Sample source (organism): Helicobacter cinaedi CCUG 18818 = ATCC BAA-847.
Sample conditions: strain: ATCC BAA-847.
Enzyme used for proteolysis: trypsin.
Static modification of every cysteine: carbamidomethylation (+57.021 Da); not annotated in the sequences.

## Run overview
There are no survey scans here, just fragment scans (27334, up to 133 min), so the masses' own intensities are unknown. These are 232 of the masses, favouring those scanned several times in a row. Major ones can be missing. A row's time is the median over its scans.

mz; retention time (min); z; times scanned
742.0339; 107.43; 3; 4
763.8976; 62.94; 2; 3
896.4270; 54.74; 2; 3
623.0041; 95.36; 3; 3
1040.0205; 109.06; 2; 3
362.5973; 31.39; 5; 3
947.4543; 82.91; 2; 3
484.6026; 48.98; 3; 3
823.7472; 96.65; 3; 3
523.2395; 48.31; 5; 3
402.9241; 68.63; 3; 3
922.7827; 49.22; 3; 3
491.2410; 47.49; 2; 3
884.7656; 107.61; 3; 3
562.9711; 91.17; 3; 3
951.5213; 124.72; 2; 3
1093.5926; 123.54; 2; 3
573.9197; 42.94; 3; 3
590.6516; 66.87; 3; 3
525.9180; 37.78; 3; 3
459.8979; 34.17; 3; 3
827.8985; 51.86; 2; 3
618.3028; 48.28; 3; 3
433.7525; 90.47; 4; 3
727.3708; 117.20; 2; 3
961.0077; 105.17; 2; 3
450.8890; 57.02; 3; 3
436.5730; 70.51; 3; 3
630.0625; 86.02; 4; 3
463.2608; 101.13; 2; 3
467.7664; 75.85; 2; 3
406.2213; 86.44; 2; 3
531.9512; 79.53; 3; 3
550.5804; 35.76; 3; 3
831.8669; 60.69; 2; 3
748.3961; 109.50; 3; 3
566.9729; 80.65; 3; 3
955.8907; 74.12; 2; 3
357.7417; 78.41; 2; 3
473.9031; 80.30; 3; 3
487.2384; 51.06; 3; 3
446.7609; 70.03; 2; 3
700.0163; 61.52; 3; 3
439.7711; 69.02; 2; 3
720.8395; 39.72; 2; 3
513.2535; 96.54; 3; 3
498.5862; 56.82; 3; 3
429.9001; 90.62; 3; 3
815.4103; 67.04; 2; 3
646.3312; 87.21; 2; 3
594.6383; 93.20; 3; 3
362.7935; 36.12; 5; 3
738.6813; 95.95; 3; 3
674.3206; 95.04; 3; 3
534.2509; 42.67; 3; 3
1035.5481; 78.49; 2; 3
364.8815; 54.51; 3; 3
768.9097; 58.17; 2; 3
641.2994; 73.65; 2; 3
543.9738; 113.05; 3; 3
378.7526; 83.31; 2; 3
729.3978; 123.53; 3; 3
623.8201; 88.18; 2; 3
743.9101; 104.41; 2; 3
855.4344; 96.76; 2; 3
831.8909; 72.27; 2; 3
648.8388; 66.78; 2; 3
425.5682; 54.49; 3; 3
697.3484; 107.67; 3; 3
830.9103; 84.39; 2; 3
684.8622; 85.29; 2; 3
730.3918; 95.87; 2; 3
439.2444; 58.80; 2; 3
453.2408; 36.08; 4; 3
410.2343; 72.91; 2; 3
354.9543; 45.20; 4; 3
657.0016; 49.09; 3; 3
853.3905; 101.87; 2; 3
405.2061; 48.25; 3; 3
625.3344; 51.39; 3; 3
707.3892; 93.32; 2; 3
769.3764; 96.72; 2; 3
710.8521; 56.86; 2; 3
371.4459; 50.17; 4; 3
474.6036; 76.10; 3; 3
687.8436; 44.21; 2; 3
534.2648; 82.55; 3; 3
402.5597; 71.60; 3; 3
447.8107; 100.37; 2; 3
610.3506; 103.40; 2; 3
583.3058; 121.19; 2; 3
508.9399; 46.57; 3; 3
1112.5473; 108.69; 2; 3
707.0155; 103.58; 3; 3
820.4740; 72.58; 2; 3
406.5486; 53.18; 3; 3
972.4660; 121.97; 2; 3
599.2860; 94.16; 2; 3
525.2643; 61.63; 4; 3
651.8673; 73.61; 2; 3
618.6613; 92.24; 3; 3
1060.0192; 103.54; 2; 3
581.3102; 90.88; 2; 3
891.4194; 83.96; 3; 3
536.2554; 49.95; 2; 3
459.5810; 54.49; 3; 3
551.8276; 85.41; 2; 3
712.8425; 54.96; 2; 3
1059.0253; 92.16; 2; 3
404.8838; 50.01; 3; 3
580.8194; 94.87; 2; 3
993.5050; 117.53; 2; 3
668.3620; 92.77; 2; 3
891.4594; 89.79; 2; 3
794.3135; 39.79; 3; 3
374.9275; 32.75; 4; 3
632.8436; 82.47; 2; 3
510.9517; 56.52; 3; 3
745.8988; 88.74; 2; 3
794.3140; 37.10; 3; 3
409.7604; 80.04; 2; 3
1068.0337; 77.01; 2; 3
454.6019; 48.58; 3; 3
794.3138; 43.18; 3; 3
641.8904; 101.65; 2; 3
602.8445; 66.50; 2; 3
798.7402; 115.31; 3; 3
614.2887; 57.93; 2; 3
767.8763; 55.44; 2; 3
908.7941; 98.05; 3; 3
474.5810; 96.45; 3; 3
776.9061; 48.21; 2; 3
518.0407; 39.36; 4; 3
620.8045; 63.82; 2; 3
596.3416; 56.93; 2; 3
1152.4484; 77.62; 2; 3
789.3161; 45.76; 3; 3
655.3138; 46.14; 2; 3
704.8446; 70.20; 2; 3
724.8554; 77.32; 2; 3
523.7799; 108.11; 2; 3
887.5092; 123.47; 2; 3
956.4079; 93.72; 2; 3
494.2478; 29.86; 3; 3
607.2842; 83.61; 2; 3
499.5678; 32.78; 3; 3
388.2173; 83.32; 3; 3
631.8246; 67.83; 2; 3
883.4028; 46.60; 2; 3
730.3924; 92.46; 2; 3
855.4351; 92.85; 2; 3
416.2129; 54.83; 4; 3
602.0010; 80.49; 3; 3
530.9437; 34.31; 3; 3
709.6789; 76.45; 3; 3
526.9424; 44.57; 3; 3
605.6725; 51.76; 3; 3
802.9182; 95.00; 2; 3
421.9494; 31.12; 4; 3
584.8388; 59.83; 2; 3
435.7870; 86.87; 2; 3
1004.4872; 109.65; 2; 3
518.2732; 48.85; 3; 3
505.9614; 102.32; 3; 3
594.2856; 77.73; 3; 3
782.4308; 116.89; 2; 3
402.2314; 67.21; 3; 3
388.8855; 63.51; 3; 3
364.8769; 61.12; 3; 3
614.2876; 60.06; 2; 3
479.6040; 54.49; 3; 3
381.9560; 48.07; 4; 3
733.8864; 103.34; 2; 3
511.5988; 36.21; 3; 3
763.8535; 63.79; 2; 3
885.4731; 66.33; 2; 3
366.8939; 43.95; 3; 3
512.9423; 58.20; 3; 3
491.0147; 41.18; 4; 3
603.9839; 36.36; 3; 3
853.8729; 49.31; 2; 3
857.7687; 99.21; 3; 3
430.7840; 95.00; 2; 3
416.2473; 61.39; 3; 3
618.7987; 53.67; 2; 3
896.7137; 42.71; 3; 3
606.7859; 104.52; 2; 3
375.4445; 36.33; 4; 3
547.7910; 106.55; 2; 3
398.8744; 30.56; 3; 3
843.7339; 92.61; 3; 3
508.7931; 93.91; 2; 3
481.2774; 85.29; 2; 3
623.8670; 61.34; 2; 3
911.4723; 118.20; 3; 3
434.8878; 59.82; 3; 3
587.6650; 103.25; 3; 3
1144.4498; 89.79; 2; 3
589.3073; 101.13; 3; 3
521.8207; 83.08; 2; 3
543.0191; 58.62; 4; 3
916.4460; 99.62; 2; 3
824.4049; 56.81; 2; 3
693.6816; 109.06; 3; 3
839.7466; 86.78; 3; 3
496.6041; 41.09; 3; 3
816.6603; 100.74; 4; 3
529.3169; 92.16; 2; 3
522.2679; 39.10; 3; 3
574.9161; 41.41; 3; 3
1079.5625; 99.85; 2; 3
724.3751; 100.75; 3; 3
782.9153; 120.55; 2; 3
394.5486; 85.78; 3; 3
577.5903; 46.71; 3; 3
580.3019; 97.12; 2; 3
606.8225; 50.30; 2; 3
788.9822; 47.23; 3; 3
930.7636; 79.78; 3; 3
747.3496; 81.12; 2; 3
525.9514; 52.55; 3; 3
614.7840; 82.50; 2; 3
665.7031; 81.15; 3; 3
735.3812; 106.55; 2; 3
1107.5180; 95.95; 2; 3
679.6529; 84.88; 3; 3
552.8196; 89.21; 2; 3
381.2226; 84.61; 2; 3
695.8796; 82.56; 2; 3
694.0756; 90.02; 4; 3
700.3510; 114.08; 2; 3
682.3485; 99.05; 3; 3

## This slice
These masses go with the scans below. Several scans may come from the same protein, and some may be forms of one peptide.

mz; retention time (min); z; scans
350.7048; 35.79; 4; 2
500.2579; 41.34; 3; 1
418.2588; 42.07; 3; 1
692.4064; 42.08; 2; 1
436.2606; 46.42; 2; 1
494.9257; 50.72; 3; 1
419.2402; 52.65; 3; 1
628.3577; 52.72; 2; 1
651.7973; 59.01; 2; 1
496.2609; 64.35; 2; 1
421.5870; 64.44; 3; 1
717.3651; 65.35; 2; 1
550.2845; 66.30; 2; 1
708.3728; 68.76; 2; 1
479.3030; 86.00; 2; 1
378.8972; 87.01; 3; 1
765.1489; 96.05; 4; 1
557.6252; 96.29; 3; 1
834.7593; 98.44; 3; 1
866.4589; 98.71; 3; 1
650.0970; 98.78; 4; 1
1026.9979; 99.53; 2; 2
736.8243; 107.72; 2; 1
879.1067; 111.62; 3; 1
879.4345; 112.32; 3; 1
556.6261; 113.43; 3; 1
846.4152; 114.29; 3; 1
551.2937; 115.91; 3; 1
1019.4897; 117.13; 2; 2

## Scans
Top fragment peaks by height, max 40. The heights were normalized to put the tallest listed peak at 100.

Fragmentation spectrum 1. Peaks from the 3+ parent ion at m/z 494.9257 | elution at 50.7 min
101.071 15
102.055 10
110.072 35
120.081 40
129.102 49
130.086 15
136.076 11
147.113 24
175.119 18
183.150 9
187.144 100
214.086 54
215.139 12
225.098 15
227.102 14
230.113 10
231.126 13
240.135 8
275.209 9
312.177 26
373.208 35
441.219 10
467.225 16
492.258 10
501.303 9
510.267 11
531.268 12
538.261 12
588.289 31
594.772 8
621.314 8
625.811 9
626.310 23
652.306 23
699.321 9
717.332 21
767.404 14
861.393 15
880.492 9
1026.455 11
Annotated peaks: 187.144 -> a2 | 129.102 -> y1-H2O | 373.208 -> y3 | 110.072 -> immonium H | 147.113 -> y1 | 626.310 -> y10-NH3²⁺ | 101.071 -> immonium Q | 130.086 -> y1-NH3 | 767.404 -> y6 | 215.139 -> b2 | 510.267 -> y4 | 492.258 -> y4-H2O | 102.055 -> immonium E | 880.492 -> y7 | 625.811 -> y10-H2O²⁺
Sequences that fit:
1. TLQEMLEKHPEK | 99%
Protein: Large ribosomal subunit protein uL13 (rplM, A0AAI8QGS1)
Another precursor seems to contribute: HSLEANIEFEHR, 3+, precursor 494.58. Ions: 175.119 -> y1 | 225.098 -> b2 | 312.177 -> y2 | 441.219 -> y3 | 467.225 -> b4 | 538.261 -> b5 | 588.289 -> y4 | 652.306 -> b6 | 717.332 -> y5

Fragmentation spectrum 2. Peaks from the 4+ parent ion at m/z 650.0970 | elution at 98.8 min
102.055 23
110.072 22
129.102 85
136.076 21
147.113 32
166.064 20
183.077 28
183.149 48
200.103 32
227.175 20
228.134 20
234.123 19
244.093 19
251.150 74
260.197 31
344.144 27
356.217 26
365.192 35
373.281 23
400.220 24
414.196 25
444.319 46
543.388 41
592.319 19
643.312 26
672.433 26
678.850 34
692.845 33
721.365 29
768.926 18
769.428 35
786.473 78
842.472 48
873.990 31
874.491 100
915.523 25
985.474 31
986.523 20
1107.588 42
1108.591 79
Annotated peaks: 129.102 -> y1-H2O | 786.473 -> y7 | 251.150 -> b2 | 444.319 -> y4 | 543.388 -> y5 | 365.192 -> b3 | 692.845 -> b12²⁺ | 147.113 -> y1 | 260.197 -> y2 | 985.474 -> b8 | 721.365 -> b6 | 672.433 -> y6 | 643.312 -> b11²⁺ | 414.196 -> int. NEVA | 915.523 -> y8 | 400.220 -> int. KDGV | 373.281 -> y3 | 102.055 -> immonium E | 110.072 -> immonium H | 136.076 -> immonium Y | 228.134 -> int. NL | 227.175 -> int. LL | 592.319 -> b5 | 244.093 -> int. NE
Sequences that fit:
1. IHNLNETYKDGVINAENEVALLK | 99%
Protein: NAD(P)H dehydrogenase (HCBAA847_2344, A0AAI8MQF5)

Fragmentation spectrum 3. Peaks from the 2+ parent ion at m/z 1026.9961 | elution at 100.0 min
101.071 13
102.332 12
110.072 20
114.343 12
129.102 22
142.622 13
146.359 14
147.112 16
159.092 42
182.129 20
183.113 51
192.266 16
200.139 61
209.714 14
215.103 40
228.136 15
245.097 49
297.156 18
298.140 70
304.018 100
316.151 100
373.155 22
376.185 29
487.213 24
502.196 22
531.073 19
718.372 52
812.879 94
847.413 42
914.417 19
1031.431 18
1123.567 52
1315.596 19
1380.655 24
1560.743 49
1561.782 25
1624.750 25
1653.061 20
Annotated peaks: 316.151 -> b3 | 812.879 -> y13²⁺ | 298.140 -> b3-H2O | 1123.567 -> y9 | 718.372 -> y6 | 1560.743 -> y13-CH4SO | 245.097 -> int. PM(ox) | 847.413 -> y7 | 215.103 -> b2 | 376.185 -> y3 | 1624.750 -> y13 | 1380.655 -> y11 | 487.213 -> y4-NH3 | 502.196 -> int. PM(ox)QE | 129.102 -> y1-H2O | 373.155 -> int. PM(ox)Q | 147.112 -> y1 | 101.071 -> immonium Q
Sequences that fit:
1. VDTLPM(ox)QEYLETLQNDK | 99%
Protein: NAD(P)H dehydrogenase (HCBAA847_2344, A0AAI8MQF5)

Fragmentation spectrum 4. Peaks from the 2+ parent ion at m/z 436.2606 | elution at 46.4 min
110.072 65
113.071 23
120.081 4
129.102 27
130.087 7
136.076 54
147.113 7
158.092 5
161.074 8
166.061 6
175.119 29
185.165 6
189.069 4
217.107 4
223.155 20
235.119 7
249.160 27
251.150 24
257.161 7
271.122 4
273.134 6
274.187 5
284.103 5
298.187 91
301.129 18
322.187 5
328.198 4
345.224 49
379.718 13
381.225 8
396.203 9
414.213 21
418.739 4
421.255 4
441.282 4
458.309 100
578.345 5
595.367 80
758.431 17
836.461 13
Annotated peaks: 458.309 -> y4 | 298.187 -> y5²⁺ | 595.367 -> y5 | 110.072 -> immonium H | 136.076 -> immonium Y | 345.224 -> y3 | 175.119 -> y1 | 249.160 -> a2 | 251.150 -> int. HL | 414.213 -> b3 | 223.155 -> int. HL-CO | 301.129 -> int. YH | 758.431 -> y6 | 379.718 -> y6²⁺ | 396.203 -> b3-H2O | 257.161 -> y2-NH3 | 273.134 -> int. YH-CO | 274.187 -> y2 | 322.187 -> int. HLA | 578.345 -> y5-NH3 | 158.092 -> y1-NH3 | 421.255 -> int. HLAV | 328.198 -> y3-NH3 | 441.282 -> y4-NH3
Sequences that fit:
1. LYHLAVR | 99%
Protein: Large ribosomal subunit protein uL13 (rplM, A0AAI8QGS1)

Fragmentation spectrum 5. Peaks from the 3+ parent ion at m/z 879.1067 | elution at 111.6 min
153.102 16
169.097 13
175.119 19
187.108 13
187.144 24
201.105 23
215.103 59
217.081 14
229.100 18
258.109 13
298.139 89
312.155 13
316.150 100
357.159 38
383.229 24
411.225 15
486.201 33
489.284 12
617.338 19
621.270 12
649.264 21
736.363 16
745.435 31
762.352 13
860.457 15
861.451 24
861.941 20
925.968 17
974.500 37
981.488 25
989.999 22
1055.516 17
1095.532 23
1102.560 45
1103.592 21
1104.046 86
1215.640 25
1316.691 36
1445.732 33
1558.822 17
Relative to scan 3, this peptide measures about 582.32 Da heavier. The peaks in common include scan 3's b2 and b3. Shifted by that mass, divided by the ion's charge: that scan's y13²⁺ to 1104.046 (y18²⁺ here).
Annotated peaks: 316.150 -> b3 | 298.139 -> b3-H2O | 1104.046 -> y18²⁺ | 215.103 -> b2 | 1102.560 -> y9 | 357.159 -> int. PMQ | 974.500 -> y8 | 1316.691 -> y11 | 486.201 -> int. PMQE | 1445.732 -> y12 | 745.435 -> y6 | 1215.640 -> y10 | 981.488 -> y16-NH3²⁺ | 861.451 -> y14²⁺ | 1095.532 -> y18-NH3²⁺ | 201.105 -> int. PM-CO | 989.999 -> y16²⁺ | 649.264 -> int. PMQEY | 617.338 -> y5 | 175.119 -> y1 | 229.100 -> int. PM | 1055.516 -> y17²⁺ | 1558.822 -> y13 | 925.968 -> y15²⁺ | 411.225 -> b4-H2O | 860.457 -> y7 | 217.081 -> int. DT | 187.108 -> a2 | 762.352 -> int. PMQEYL | 258.109 -> int. QE | 489.284 -> y4
Sequences that fit:
1. VDTLPMQEYLETLQNDKQQSVR | 99%
Protein: NAD(P)H dehydrogenase (HCBAA847_2344, A0AAI8MQF5)

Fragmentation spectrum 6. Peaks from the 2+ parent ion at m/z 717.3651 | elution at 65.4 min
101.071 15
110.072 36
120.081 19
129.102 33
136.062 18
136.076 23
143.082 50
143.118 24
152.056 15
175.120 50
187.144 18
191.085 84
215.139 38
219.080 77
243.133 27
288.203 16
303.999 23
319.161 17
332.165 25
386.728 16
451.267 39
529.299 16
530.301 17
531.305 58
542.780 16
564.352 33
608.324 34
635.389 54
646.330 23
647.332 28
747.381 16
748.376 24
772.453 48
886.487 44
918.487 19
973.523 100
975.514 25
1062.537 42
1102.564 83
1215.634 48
Annotated peaks: 973.523 -> y8 | 191.085 -> a2 | 1102.564 -> y9 | 219.080 -> b2 | 635.389 -> y5 | 175.120 -> y1 | 772.453 -> y6 | 886.487 -> y7 | 451.267 -> y3 | 215.139 -> int. LE-CO | 110.072 -> immonium H | 608.324 -> y10²⁺ | 564.352 -> y4 | 243.133 -> int. LE | 332.165 -> b3 | 136.076 -> immonium Y | 386.728 -> y6²⁺ | 288.203 -> y2 | 542.780 -> y9-H2O²⁺
Sequences that fit:
1. SMLESNHAIYLR | 99%
Protein: Glycosyltransferase, group 2 family protein (HCCG_00297, A0ABN0B8G2)

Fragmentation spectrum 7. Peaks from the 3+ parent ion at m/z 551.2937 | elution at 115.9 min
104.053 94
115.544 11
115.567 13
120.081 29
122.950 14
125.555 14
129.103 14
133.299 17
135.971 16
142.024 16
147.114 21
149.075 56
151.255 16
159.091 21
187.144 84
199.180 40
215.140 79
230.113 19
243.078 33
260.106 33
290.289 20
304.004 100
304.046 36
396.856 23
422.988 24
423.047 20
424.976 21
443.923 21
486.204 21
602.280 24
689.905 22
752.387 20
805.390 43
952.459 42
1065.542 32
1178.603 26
Annotated peaks: 104.053 -> immonium M | 805.390 -> y6 | 952.459 -> y7 | 260.106 -> b2 | 243.078 -> b2-NH3 | 1065.542 -> y8 | 120.081 -> immonium F | 159.091 -> immonium W | 147.114 -> y1 | 752.387 -> y12-NH3²⁺
Sequences that fit:
1. MQTLLIFSHTFWK | 90%
Protein: NAD(P)H dehydrogenase (HCBAA847_2344, A0AAI8MQF5)

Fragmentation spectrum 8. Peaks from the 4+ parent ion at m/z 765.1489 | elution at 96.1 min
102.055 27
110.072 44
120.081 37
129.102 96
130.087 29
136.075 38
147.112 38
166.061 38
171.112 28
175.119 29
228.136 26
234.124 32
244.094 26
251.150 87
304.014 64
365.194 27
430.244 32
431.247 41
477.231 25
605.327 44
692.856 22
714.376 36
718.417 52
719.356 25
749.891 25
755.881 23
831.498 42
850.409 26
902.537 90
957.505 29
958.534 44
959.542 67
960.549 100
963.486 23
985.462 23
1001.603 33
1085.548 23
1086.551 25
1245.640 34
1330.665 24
Annotated peaks: 129.102 -> y1-H2O | 902.537 -> y8 | 251.150 -> b2 | 718.417 -> y6 | 110.072 -> immonium H | 605.327 -> y5 | 831.498 -> y7 | 147.112 -> y1 | 136.075 -> immonium Y | 714.376 -> y13-NH3²⁺ | 1001.603 -> y9 | 130.087 -> y1-NH3 | 171.112 -> int. VA | 365.194 -> b3 | 102.055 -> immonium E | 228.136 -> int. NL | 244.094 -> int. NE | 477.231 -> y4 | 963.486 -> b17²⁺ | 985.462 -> b8 | 692.856 -> b12²⁺
Sequences that fit:
1. IHNLNETYKDGVINAENEVALLKDSQK via the M+2 peak | 85%
Protein: NAD(P)H dehydrogenase (HCBAA847_2344, A0AAI8MQF5)

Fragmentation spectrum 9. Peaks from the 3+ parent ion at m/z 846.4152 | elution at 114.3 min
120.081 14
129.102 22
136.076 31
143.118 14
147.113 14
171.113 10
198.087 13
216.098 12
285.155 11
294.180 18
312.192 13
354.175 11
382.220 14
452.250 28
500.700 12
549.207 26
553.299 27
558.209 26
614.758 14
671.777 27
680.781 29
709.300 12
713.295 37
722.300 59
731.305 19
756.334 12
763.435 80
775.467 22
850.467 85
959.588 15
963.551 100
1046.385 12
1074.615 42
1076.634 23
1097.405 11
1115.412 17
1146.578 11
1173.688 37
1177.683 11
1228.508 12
Annotated peaks: 963.551 -> y9 | 850.467 -> y8 | 763.435 -> y7 | 722.300 -> b13-H2O²⁺ | 136.076 -> immonium Y | 680.781 -> b12²⁺ | 452.250 -> y4 | 553.299 -> y5 | 671.777 -> b12-H2O²⁺ | 558.209 -> b10-H2O²⁺ | 1076.634 -> y10 | 129.102 -> y1-H2O | 731.305 -> b13²⁺ | 294.180 -> y2 | 1115.412 -> b10-H2O | 120.081 -> immonium F | 614.758 -> b11-H2O²⁺ | 147.113 -> y1 | 382.220 -> y7²⁺ | 198.087 -> int. NT-H2O | 312.192 -> int. PLT | 1228.508 -> b11-H2O | 216.098 -> int. NT | 1177.683 -> y11
Sequences that fit:
1. ESYDGHHGYSLNTILSPLTSAFK | 90%
Protein: NAD(P)H dehydrogenase (HCBAA847_2344, A0AAI8MQF5)
Another precursor seems to contribute: AVNSFVDAISQALTKK, 2+, precursor 846.47. Ions: 171.113 -> b2 | 285.155 -> b3 | 775.467 -> y7 | 959.588 -> y9 | 1074.615 -> y10 | 1173.688 -> y11

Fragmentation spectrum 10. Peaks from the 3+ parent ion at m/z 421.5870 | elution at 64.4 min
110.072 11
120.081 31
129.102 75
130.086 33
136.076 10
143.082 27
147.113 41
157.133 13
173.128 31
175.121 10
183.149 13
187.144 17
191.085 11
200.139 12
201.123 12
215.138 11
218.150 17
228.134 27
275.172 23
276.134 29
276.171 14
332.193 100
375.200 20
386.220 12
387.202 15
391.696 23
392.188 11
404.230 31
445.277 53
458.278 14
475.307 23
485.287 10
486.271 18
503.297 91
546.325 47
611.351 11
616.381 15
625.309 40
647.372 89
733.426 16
Annotated peaks: 332.193 -> y4 | 503.297 -> b4 | 647.372 -> y7 | 129.102 -> y1-H2O | 445.277 -> y5 | 546.325 -> y6 | 147.113 -> y1 | 130.086 -> y1-NH3 | 404.230 -> b3 | 120.081 -> immonium F | 276.134 -> int. FQ | 228.134 -> int. QV | 275.172 -> y3 | 475.307 -> a4 | 375.200 -> int. FQV | 486.271 -> b4-NH3 | 187.144 -> int. IT-CO | 218.150 -> y2 | 616.381 -> b5 | 387.202 -> b3-NH3 | 276.171 -> b2 | 201.123 -> y2-NH3 | 200.139 -> y2-H2O | 386.220 -> b3-H2O | 215.138 -> int. IT | 485.287 -> b4-H2O
Sequences that fit:
1. KFQVITTLGGAK | 99%
Protein: NAD(P)H dehydrogenase (HCBAA847_2344, A0AAI8MQF5)

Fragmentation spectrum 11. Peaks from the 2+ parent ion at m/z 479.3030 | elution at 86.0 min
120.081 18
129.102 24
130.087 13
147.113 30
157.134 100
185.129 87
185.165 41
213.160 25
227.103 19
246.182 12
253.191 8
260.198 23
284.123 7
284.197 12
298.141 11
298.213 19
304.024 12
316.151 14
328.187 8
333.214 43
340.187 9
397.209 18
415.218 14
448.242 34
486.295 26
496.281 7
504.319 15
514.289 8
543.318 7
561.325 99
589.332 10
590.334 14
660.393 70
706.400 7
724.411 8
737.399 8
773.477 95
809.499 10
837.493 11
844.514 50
Annotated peaks: 157.134 -> a2 | 561.325 -> y5 | 773.477 -> y7 | 185.129 -> b2 | 660.393 -> y6 | 844.514 -> y8 | 333.214 -> y3 | 185.165 -> int. LV-CO | 448.242 -> y4 | 147.113 -> y1 | 213.160 -> int. LV | 129.102 -> y1-H2O | 298.213 -> b3 | 415.218 -> int. VLDS | 316.151 -> int. LDS | 130.087 -> y1-NH3 | 246.182 -> y2 | 284.197 -> int. ALV | 298.141 -> int. LDS-H2O | 328.187 -> int. VLD | 543.318 -> y5-H2O
Sequences that fit:
1. LALVLDSVK | 99%
Protein: Glycosyltransferase, group 2 family protein (HCCG_00297, A0ABN0B8G2)

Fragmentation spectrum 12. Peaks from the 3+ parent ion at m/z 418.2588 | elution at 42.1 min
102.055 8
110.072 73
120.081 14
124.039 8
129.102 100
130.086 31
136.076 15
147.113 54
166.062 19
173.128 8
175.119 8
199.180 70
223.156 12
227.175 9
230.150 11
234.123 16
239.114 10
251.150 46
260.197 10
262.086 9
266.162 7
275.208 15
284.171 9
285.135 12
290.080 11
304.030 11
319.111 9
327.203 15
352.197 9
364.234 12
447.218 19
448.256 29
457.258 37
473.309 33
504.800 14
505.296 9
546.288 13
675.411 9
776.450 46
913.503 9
Annotated peaks: 129.102 -> y1-H2O | 110.072 -> immonium H | 199.180 -> a2 | 147.113 -> y1 | 251.150 -> int. IH | 776.450 -> y7 | 457.258 -> y8²⁺ | 473.309 -> y4 | 130.086 -> y1-NH3 | 448.256 -> y8-H2O²⁺ | 275.208 -> y2 | 327.203 -> int. PTK | 504.800 -> y9-H2O²⁺ | 223.156 -> int. IH-CO | 364.234 -> int. IIH | 230.150 -> int. TK | 239.114 -> int. HT | 352.197 -> int. IHT | 913.503 -> y8 | 227.175 -> b2
Sequences that fit:
1. LIIHTTTPTKK | 99%
Protein: Divalent cation tolerance protein (cutA, A0AAI8MPX1)

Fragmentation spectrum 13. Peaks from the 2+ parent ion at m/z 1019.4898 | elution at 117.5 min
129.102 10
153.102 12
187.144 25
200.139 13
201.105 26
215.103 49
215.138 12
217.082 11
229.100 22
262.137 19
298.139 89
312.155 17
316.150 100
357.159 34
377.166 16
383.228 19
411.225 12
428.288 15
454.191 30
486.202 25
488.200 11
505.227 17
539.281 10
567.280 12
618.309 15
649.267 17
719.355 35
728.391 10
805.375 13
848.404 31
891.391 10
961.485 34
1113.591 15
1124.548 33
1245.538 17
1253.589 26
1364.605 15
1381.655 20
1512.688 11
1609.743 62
Against scan 3, the neutral mass is about 15.01 Da lighter. Shared peaks include scan 3's b2 and b3. Moved by the same mass, divided by the ion's charge: scan 3's y13 to 1609.743, y13²⁺ to 805.375.
Annotated peaks: 316.150 -> b3 | 298.139 -> b3-H2O | 1609.743 -> y13 | 215.103 -> b2 | 719.355 -> y6 | 961.485 -> y8 | 357.159 -> int. PMQ | 1124.548 -> y9 | 848.404 -> y7 | 201.105 -> int. PM-CO | 1253.589 -> y10 | 486.202 -> int. PMQE | 187.144 -> int. TL-CO | 229.100 -> int. PM | 1381.655 -> y11 | 262.137 -> y2 | 649.267 -> int. PMQEY | 505.227 -> y4 | 377.166 -> y3 | 618.309 -> y5 | 805.375 -> y13²⁺ | 215.138 -> int. TL | 411.225 -> b4-H2O | 1512.688 -> y12 | 217.082 -> int. DT | 488.200 -> y4-NH3 | 129.102 -> y1-H2O
Sequences that fit:
1. VDTLPMQEYLETLQN(deam)DK | 99%
Protein: NAD(P)H dehydrogenase (HCBAA847_2344, A0AAI8MQF5)

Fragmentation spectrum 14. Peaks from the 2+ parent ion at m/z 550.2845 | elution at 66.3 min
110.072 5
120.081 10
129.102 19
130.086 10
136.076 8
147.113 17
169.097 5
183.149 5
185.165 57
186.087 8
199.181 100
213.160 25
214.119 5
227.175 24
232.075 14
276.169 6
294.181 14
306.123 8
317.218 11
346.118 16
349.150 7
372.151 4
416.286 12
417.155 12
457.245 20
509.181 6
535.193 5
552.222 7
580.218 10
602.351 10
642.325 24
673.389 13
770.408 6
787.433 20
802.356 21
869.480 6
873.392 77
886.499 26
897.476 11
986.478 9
Annotated peaks: 199.181 -> a2 | 873.392 -> y7 | 227.175 -> b2 | 642.325 -> y5 | 802.356 -> y6 | 457.245 -> y3 | 129.102 -> y1-H2O | 147.113 -> y1 | 346.118 -> int. CGQ | 294.181 -> y2 | 232.075 -> int. AC | 417.155 -> int. ACGQ | 130.086 -> y1-NH3 | 120.081 -> immonium F | 986.478 -> y8 | 136.076 -> immonium Y | 186.087 -> int. GQ | 349.150 -> int. GQY | 509.181 -> int. CGQY | 276.169 -> y2-H2O
Sequences that fit:
1. LIACGQYFK | 99%
Protein: Divalent cation tolerance protein (cutA, A0AAI8MPX1)

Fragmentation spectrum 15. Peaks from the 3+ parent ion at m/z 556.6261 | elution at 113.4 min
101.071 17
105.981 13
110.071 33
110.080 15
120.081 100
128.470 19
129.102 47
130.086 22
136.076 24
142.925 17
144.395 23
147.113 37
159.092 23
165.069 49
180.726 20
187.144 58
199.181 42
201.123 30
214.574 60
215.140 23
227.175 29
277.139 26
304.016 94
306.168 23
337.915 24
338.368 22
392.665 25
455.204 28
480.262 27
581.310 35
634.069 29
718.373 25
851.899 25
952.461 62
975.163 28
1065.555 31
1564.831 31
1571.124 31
Annotated peaks: 120.081 -> immonium F | 129.102 -> y1-H2O | 147.113 -> y1 | 581.310 -> y4 | 110.071 -> immonium H | 1065.555 -> y8 | 480.262 -> y3 | 718.373 -> y5 | 159.092 -> immonium W | 130.086 -> y1-NH3 | 101.071 -> immonium Q
Sequences that fit:
1. M(ox)QTLLIFSHTFWK | 99%
Protein: NAD(P)H dehydrogenase (HCBAA847_2344, A0AAI8MQF5)

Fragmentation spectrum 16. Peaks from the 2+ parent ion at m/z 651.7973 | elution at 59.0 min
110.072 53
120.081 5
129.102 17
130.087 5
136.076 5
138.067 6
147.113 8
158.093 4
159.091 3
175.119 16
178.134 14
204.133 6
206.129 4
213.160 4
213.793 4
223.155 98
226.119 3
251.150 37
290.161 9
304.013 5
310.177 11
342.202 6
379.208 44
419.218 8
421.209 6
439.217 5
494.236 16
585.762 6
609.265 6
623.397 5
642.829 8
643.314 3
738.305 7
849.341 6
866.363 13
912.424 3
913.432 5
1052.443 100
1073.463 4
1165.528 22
Annotated peaks: 1052.443 -> y8 | 223.155 -> a2 | 110.072 -> immonium H | 379.208 -> y3 | 251.150 -> b2 | 1165.528 -> y9 | 494.236 -> y4 | 175.119 -> y1 | 866.363 -> y7 | 419.218 -> b3-H2O | 738.305 -> y6 | 849.341 -> y7-NH3 | 609.265 -> y5 | 120.081 -> immonium F | 158.093 -> y1-NH3 | 159.091 -> immonium W
Sequences that fit:
1. HIWQEDDGFR | 99%
Protein: Glycosyltransferase, group 2 family protein (HCCG_00297, A0ABN0B8G2)

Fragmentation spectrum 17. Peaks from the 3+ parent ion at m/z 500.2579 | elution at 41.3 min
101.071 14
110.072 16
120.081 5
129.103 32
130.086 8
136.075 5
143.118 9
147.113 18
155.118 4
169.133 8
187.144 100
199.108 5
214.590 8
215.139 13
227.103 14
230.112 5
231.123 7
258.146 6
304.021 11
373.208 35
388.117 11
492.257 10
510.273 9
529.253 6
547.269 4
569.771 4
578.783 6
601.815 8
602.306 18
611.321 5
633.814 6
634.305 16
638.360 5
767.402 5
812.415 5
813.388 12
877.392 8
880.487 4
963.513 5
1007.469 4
Against scan 1, this peptide measures about 16.00 Da heavier. Recurring here: that scan's b2, y1, y3, y4, y6 and y7.
Annotated peaks: 187.144 -> a2 | 373.208 -> y3 | 129.103 -> y1-H2O | 147.113 -> y1 | 634.305 -> y10-NH3²⁺ | 110.072 -> immonium H | 227.103 -> int. PE | 101.071 -> immonium Q | 215.139 -> b2 | 492.257 -> y4-H2O | 510.273 -> y4 | 130.086 -> y1-NH3 | 633.814 -> y10-H2O²⁺ | 258.146 -> y2-H2O | 578.783 -> y9²⁺ | 638.360 -> y5 | 199.108 -> int. PE-CO | 767.402 -> y6 | 880.487 -> y7
Sequences that fit:
1. TLQEM(ox)LEKHPEK | 99%
Protein: Large ribosomal subunit protein uL13 (rplM, A0AAI8QGS1)

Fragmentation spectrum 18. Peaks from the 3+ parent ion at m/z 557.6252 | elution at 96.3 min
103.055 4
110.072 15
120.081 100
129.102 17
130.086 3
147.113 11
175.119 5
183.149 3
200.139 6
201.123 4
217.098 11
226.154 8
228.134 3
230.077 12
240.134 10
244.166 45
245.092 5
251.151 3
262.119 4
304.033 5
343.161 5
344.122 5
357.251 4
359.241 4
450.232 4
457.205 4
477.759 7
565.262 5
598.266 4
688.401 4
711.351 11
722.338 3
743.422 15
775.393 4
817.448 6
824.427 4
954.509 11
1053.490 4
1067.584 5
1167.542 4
Annotated peaks: 120.081 -> immonium F | 244.166 -> y2 | 129.102 -> y1-H2O | 110.072 -> immonium H | 230.077 -> int. ND | 954.509 -> y8 | 147.113 -> y1 | 226.154 -> y2-H2O | 477.759 -> y8²⁺ | 200.139 -> int. NI-CO | 817.448 -> y7 | 245.092 -> b2-NH3 | 344.122 -> int. NDN | 1067.584 -> y9 | 343.161 -> int. DNI | 688.401 -> y6 | 201.123 -> int. SI | 457.205 -> int. NDNI | 357.251 -> y3 | 262.119 -> b2 | 251.151 -> int. IH | 130.086 -> y1-NH3 | 228.134 -> int. NI
Sequences that fit:
1. FNDNIIHESIMLPK | 99%
Protein: Glycosyltransferase, group 2 family protein (HCCG_00297, A0ABN0B8G2)

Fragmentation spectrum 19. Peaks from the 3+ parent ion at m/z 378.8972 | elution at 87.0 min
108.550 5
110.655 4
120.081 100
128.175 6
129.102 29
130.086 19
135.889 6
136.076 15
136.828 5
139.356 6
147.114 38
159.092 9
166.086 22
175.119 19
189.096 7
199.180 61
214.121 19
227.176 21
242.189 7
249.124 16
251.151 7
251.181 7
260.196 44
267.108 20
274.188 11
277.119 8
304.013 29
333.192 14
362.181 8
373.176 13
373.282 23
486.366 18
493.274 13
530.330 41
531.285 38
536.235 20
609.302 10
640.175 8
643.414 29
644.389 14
Annotated peaks: 260.196 -> y2 | 147.114 -> y1 | 129.102 -> y1-H2O | 373.282 -> y3 | 536.235 -> b4 | 130.086 -> y1-NH3 | 486.366 -> y4 | 136.076 -> immonium Y | 373.176 -> b3 | 242.189 -> y2-H2O
Sequences that fit:
1. DKEYLLILK | 99%
Protein: Divalent cation tolerance protein (cutA, A0AAI8MPX1)

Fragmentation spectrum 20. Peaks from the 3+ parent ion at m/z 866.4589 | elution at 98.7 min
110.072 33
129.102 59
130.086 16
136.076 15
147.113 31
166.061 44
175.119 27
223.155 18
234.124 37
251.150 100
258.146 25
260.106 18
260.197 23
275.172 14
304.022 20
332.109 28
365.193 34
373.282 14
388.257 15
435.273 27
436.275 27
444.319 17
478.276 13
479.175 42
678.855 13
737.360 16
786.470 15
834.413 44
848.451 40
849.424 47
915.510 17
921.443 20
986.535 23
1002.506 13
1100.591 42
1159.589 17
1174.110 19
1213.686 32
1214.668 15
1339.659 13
The same neutral mass as scan 2, at another charge and at about the same time. Shared peaks include scan 2's b2, b3, y1, y2, y3, y4, y7 and y8.
Annotated peaks: 251.150 -> b2 | 129.102 -> y1-H2O | 1100.591 -> y10 | 365.193 -> b3 | 110.072 -> immonium H | 1213.686 -> y11 | 147.113 -> y1 | 260.197 -> y2 | 1174.110 -> y21²⁺ | 223.155 -> a2 | 444.319 -> y4 | 915.510 -> y8 | 130.086 -> y1-NH3 | 136.076 -> immonium Y | 786.470 -> y7 | 373.282 -> y3 | 478.276 -> b4
Sequences that fit:
1. IHNLNETYKDGVINAENEVALLK | 99%
Protein: NAD(P)H dehydrogenase (HCBAA847_2344, A0AAI8MQF5)

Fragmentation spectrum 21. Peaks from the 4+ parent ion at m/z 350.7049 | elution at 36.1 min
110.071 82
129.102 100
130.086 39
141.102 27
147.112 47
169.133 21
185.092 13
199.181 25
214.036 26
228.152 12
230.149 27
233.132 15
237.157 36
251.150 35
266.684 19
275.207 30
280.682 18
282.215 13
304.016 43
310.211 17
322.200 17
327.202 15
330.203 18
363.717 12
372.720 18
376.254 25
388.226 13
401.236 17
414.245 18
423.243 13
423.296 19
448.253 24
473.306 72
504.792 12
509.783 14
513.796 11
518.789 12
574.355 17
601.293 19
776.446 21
Compared with scan 12, this peptide measures about 147.04 Da heavier. The peaks in common include scan 12's y1, y2, y4 and y7.
Annotated peaks: 129.102 -> y1-H2O | 110.071 -> immonium H | 473.306 -> y4 | 147.112 -> y1 | 130.086 -> y1-NH3 | 237.157 -> y4²⁺ | 251.150 -> int. IH | 275.207 -> y2 | 230.149 -> int. TK | 376.254 -> y3 | 448.253 -> y8-H2O²⁺ | 776.446 -> y7 | 423.296 -> b4-CH4SO | 574.355 -> y5 | 310.211 -> b3-CH4SO | 233.132 -> a2 | 327.202 -> int. PTK | 228.152 -> y4-H2O²⁺ | 504.792 -> y9-H2O²⁺ | 513.796 -> y9²⁺
Sequences that fit:
1. M(ox)LIIHTTTPTKK | 99%
Protein: Divalent cation tolerance protein (cutA, A0AAI8MPX1)

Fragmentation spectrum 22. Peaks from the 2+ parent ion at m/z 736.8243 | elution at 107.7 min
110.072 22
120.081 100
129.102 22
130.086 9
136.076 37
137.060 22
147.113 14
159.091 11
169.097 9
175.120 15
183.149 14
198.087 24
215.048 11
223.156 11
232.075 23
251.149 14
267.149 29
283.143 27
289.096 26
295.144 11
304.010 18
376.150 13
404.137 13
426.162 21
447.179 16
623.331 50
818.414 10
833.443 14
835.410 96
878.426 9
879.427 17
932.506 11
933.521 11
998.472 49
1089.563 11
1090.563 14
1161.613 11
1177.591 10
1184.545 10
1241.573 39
Annotated peaks: 835.410 -> y6 | 623.331 -> y4 | 998.472 -> y7 | 1241.573 -> y9 | 136.076 -> immonium Y | 289.096 -> b3 | 232.075 -> b2 | 175.120 -> y1 | 376.150 -> int. YPD | 404.137 -> int. CGW | 159.091 -> immonium W | 1184.545 -> y8
Sequences that fit:
1. ACGWYPDYVWR | 99%
Protein: Glycosyltransferase, group 2 family protein (HCCG_00297, A0ABN0B8G2)

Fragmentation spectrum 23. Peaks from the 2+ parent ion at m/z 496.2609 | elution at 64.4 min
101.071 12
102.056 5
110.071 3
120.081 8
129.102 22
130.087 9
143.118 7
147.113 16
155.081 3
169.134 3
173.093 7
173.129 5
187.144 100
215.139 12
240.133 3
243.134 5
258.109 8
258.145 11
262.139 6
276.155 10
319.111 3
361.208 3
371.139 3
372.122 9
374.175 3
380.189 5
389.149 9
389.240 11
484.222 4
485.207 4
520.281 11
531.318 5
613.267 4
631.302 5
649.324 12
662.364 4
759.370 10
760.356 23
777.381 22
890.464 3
Against scan 1, this peptide measures about 491.25 Da lighter. Recurring here: scan 1's b2 and y1. Moved by the same mass: scan 1's y6 to 276.155 (y2 here), y7 to 389.240 (y3 here).
Annotated peaks: 187.144 -> a2 | 760.356 -> y6-NH3 | 129.102 -> y1-H2O | 777.381 -> y6 | 147.113 -> y1 | 215.139 -> b2 | 101.071 -> immonium Q | 649.324 -> y5 | 520.281 -> y4 | 389.240 -> y3 | 258.145 -> y2-H2O | 759.370 -> y6-H2O | 276.155 -> y2 | 130.087 -> y1-NH3 | 389.149 -> int. QEM | 258.109 -> int. QE | 243.134 -> int. LE | 102.056 -> immonium E | 380.189 -> y6-H2O²⁺ | 374.175 -> int. EML | 371.139 -> int. QEM-H2O | 890.464 -> y7
Sequences that fit:
1. TLQEMLEK | 99%
Protein: Large ribosomal subunit protein uL13 (rplM, A0AAI8QGS1)

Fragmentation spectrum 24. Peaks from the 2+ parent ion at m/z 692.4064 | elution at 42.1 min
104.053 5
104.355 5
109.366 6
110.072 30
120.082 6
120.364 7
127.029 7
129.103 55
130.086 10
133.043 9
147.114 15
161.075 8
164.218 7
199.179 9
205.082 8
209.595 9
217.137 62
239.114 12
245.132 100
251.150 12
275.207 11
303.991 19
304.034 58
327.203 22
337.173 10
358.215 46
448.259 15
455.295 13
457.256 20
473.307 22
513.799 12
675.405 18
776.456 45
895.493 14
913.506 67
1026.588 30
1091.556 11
Compared with scan 21, this peptide measures about 15.99 Da lighter. Shared peaks include scan 21's y1, y2, y4, y7 and y9²⁺.
Annotated peaks: 245.132 -> b2 | 913.506 -> y8 | 217.137 -> a2 | 129.103 -> y1-H2O | 358.215 -> b3 | 776.456 -> y7 | 110.072 -> immonium H | 1026.588 -> y9 | 327.203 -> int. PTK | 473.307 -> y4 | 457.256 -> y8²⁺ | 675.405 -> y6 | 448.259 -> y8-H2O²⁺ | 147.114 -> y1 | 895.493 -> y8-H2O | 455.295 -> y4-H2O | 513.799 -> y9²⁺ | 251.150 -> int. IH | 239.114 -> int. HT | 275.207 -> y2 | 130.086 -> y1-NH3 | 104.053 -> immonium M
Sequences that fit:
1. MLIIHTTTPTKK | 99%
Protein: Divalent cation tolerance protein (cutA, A0AAI8MPX1)

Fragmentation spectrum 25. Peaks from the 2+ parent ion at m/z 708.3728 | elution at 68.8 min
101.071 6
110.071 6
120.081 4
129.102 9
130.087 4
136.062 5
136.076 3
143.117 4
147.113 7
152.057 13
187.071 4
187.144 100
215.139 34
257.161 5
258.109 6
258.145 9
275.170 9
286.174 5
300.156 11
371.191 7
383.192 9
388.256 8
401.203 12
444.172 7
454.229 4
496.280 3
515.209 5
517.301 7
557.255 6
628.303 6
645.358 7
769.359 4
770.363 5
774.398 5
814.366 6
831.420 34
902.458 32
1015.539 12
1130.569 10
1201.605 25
Annotated peaks: 187.144 -> a2 | 831.420 -> y7 | 215.139 -> b2 | 902.458 -> y8 | 1201.605 -> y11 | 401.203 -> b4 | 1015.539 -> y9 | 300.156 -> int. IAD | 1130.569 -> y10 | 129.102 -> y1-H2O | 383.192 -> b4-H2O | 258.145 -> y2-NH3 | 275.170 -> y2 | 388.256 -> y3 | 444.172 -> int. GEQE | 371.191 -> int. QEI | 517.301 -> y4 | 147.113 -> y1 | 645.358 -> y5 | 101.071 -> immonium Q | 258.109 -> int. EQ | 257.161 -> y2-H2O | 774.398 -> y6 | 286.174 -> b3 | 130.087 -> y1-NH3 | 187.071 -> int. AD | 496.280 -> b5-H2O
Sequences that fit:
1. TIADLAGEQEIQK | 99%
Protein: Competence protein (comM, A0AAI8MLY6)

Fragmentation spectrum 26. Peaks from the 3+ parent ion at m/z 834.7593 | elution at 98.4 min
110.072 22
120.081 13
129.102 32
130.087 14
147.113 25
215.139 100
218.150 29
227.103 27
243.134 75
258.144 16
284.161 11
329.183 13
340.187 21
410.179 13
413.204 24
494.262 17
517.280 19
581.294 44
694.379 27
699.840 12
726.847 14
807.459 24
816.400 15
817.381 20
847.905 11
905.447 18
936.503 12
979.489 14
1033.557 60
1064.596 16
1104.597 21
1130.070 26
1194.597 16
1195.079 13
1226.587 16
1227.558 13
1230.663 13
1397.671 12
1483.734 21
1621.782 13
Annotated peaks: 215.139 -> a2 | 243.134 -> b2 | 1033.557 -> y9 | 581.294 -> y5 | 129.102 -> y1-H2O | 218.150 -> y2 | 694.379 -> y6 | 227.103 -> int. PE | 1130.070 -> y20²⁺ | 147.113 -> y1 | 807.459 -> y7 | 413.204 -> b4-H2O | 110.072 -> immonium H | 1104.597 -> y10 | 1483.734 -> y13 | 340.187 -> int. PEI | 517.280 -> y9²⁺ | 494.262 -> y4 | 1194.597 -> y21²⁺ | 979.489 -> y17²⁺ | 130.087 -> y1-NH3 | 120.081 -> immonium F | 329.183 -> y3-H2O | 1397.671 -> b12 | 936.503 -> y8 | 847.905 -> b15²⁺
Sequences that fit:
1. IESTILSHHSYEAPEILSFEAK via the M+1 peak | 99%
Protein: Divalent cation tolerance protein (cutA, A0AAI8MPX1)

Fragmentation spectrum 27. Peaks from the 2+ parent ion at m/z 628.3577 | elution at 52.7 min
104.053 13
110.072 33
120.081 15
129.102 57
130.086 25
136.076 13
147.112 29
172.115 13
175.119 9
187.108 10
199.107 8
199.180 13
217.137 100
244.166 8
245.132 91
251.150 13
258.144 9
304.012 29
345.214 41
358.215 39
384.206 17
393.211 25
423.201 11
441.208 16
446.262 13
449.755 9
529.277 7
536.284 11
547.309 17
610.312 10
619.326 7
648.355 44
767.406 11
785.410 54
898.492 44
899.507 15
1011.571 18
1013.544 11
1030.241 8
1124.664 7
Compared with scan 24, the neutral mass is about 128.10 Da lighter. Shared peaks include that scan's b2, b3 and y1. Moved by the same mass, divided by the ion's charge: scan 24's y4 to 345.214 (y3 here), y6 to 547.309 (y5 here), y7 to 648.355 (y6 here), y8 to 785.410 (y7 here), y8²⁺ to 393.211 (y7²⁺ here).
Annotated peaks: 217.137 -> a2 | 245.132 -> b2 | 129.102 -> y1-H2O | 785.410 -> y7 | 898.492 -> y8 | 648.355 -> y6 | 345.214 -> y3 | 358.215 -> b3 | 110.072 -> immonium H | 147.112 -> y1 | 130.086 -> y1-NH3 | 393.211 -> y7²⁺ | 1011.571 -> y9 | 547.309 -> y5 | 384.206 -> y7-H2O²⁺ | 441.208 -> int. HTTT | 446.262 -> y4 | 104.053 -> immonium M | 251.150 -> int. IH | 767.406 -> y7-H2O | 449.755 -> y8²⁺ | 199.107 -> int. TP | 1124.664 -> y10
Sequences that fit:
1. MLIIHTTTPTK | 99%
Protein: Divalent cation tolerance protein (cutA, A0AAI8MPX1)

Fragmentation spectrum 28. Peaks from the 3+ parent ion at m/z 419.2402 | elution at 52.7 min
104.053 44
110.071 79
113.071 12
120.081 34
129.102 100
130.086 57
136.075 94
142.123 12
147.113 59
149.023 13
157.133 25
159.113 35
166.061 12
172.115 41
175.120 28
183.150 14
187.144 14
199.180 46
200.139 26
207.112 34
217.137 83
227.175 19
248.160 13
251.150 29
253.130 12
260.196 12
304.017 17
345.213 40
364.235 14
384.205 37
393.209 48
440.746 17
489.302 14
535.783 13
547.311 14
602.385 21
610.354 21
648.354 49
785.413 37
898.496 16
The same neutral mass as scan 27, at another charge and at about the same time. The peaks in common include scan 27's y1, y3, y5, y6, y7, y7²⁺ and y8.
Annotated peaks: 129.102 -> y1-H2O | 217.137 -> a2 | 110.071 -> immonium H | 147.113 -> y1 | 130.086 -> y1-NH3 | 648.354 -> y6 | 393.209 -> y7²⁺ | 199.180 -> int. LI-CO | 104.053 -> immonium M | 345.213 -> y3 | 785.413 -> y7 | 384.205 -> y7-H2O²⁺ | 251.150 -> int. IH | 227.175 -> int. LI | 440.746 -> y8-H2O²⁺ | 898.496 -> y8 | 547.311 -> y5 | 364.235 -> int. IIH | 248.160 -> y2
Sequences that fit:
1. MLIIHTTTPTK | 99%
Protein: Divalent cation tolerance protein (cutA, A0AAI8MPX1)

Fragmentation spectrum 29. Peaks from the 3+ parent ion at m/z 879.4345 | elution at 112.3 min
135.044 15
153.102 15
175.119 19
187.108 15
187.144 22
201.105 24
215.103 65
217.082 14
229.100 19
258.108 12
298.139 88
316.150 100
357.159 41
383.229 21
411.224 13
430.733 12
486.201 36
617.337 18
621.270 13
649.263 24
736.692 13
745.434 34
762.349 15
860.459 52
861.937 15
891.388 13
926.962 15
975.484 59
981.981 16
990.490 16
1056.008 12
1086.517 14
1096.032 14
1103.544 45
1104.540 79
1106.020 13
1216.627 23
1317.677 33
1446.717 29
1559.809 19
Against scan 5, this peptide measures about 0.98 Da heavier. Recurring here: scan 5's b2, b3, y1, y5, y6 and y7. Shifted by that mass: scan 5's y8 to 975.484, y9 to 1103.544, y10 to 1216.627, y11 to 1317.677, y12 to 1446.717.
Annotated peaks: 316.150 -> b3 | 298.139 -> b3-H2O | 1104.540 -> y18²⁺ | 215.103 -> b2 | 975.484 -> y8 | 860.459 -> y7 | 1103.544 -> y9 | 357.159 -> int. PMQ | 486.201 -> int. PMQE | 745.434 -> y6 | 1317.677 -> y11 | 1446.717 -> y12 | 201.105 -> int. PM-CO | 649.263 -> int. PMQEY | 1216.627 -> y10 | 229.100 -> int. PM | 175.119 -> y1 | 1559.809 -> y13 | 617.337 -> y5 | 981.981 -> y16-NH3²⁺ | 990.490 -> y16²⁺ | 762.349 -> int. PMQEYL | 187.108 -> a2 | 861.937 -> y14²⁺ | 217.082 -> int. DT | 1086.517 -> y9-NH3 | 411.224 -> b4-H2O | 258.108 -> int. QE | 1056.008 -> y17²⁺ | 430.733 -> y7²⁺
Sequences that fit:
1. VDTLPMQEYLETLQN(deam)DKQQSVR | 99%
Protein: NAD(P)H dehydrogenase (HCBAA847_2344, A0AAI8MQF5)

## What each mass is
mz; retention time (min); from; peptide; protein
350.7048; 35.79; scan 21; M(ox)LIIHTTTPTKK; cutA
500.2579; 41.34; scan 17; TLQEM(ox)LEKHPEK; rplM
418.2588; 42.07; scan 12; LIIHTTTPTKK; cutA
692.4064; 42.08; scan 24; MLIIHTTTPTKK; cutA
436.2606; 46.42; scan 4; LYHLAVR; rplM
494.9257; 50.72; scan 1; TLQEMLEKHPEK; rplM
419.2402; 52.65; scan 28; MLIIHTTTPTK; cutA
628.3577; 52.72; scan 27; MLIIHTTTPTK; cutA
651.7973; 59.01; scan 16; HIWQEDDGFR; Glycosyltransferase, group 2 family protein (A0ABN0B8G2)
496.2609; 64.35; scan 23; TLQEMLEK; rplM
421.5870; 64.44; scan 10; KFQVITTLGGAK; NAD(P)H dehydrogenase (A0AAI8MQF5)
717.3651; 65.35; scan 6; SMLESNHAIYLR; Glycosyltransferase, group 2 family protein (A0ABN0B8G2)
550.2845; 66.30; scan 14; LIACGQYFK; cutA
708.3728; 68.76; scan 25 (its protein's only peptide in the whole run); TIADLAGEQEIQK; comM (rests on one peptide)
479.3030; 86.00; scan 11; LALVLDSVK; Glycosyltransferase, group 2 family protein (A0ABN0B8G2)
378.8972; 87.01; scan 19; DKEYLLILK; cutA
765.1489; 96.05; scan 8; IHNLNETYKDGVINAENEVALLKDSQK via the M+2 peak; NAD(P)H dehydrogenase (A0AAI8MQF5)
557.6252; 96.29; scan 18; FNDNIIHESIMLPK; Glycosyltransferase, group 2 family protein (A0ABN0B8G2)
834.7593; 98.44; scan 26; IESTILSHHSYEAPEILSFEAK via the M+1 peak; cutA
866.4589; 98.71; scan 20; IHNLNETYKDGVINAENEVALLK; NAD(P)H dehydrogenase (A0AAI8MQF5)
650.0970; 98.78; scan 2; IHNLNETYKDGVINAENEVALLK; NAD(P)H dehydrogenase (A0AAI8MQF5)
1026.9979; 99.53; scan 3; VDTLPM(ox)QEYLETLQNDK; NAD(P)H dehydrogenase (A0AAI8MQF5)
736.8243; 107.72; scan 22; ACGWYPDYVWR; Glycosyltransferase, group 2 family protein (A0ABN0B8G2)
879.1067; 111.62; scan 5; VDTLPMQEYLETLQNDKQQSVR; NAD(P)H dehydrogenase (A0AAI8MQF5)
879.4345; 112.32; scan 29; VDTLPMQEYLETLQN(deam)DKQQSVR; NAD(P)H dehydrogenase (A0AAI8MQF5)
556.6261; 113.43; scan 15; M(ox)QTLLIFSHTFWK; NAD(P)H dehydrogenase (A0AAI8MQF5)
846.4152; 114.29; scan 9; ESYDGHHGYSLNTILSPLTSAFK; NAD(P)H dehydrogenase (A0AAI8MQF5)
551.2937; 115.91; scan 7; MQTLLIFSHTFWK; NAD(P)H dehydrogenase (A0AAI8MQF5)
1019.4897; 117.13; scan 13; VDTLPMQEYLETLQN(deam)DK; NAD(P)H dehydrogenase (A0AAI8MQF5)

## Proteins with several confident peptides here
- Scans 1, 4, 17 and 23: 3 peptides of Large ribosomal subunit protein uL13 (rplM, A0AAI8QGS1). These scans cover residues 89-107 of its 142 residues.
- Scans 2, 3, 5, 7, 8, 9, 10, 13, 15, 20 and 29: 7 peptides of NAD(P)H dehydrogenase (HCBAA847_2344, A0AAI8MQF5). These scans cover residues 1-13, 33-59, 99-133 and 150-171 of its 176 residues.
- Scans 6, 11, 16, 18 and 22: 5 peptides of Glycosyltransferase, group 2 family protein (HCCG_00297, A0ABN0B8G2). These scans cover residues 124-134, 143-156, 268-276, 313-322 and 491-502 of its 517 residues.
- Scans 12, 14, 19, 21, 24, 26, 27 and 28: 6 peptides of Divalent cation tolerance protein (cutA, A0AAI8MPX1). These scans cover residues 1-12, 26-34, 53-61 and 70-91 of its 105 residues.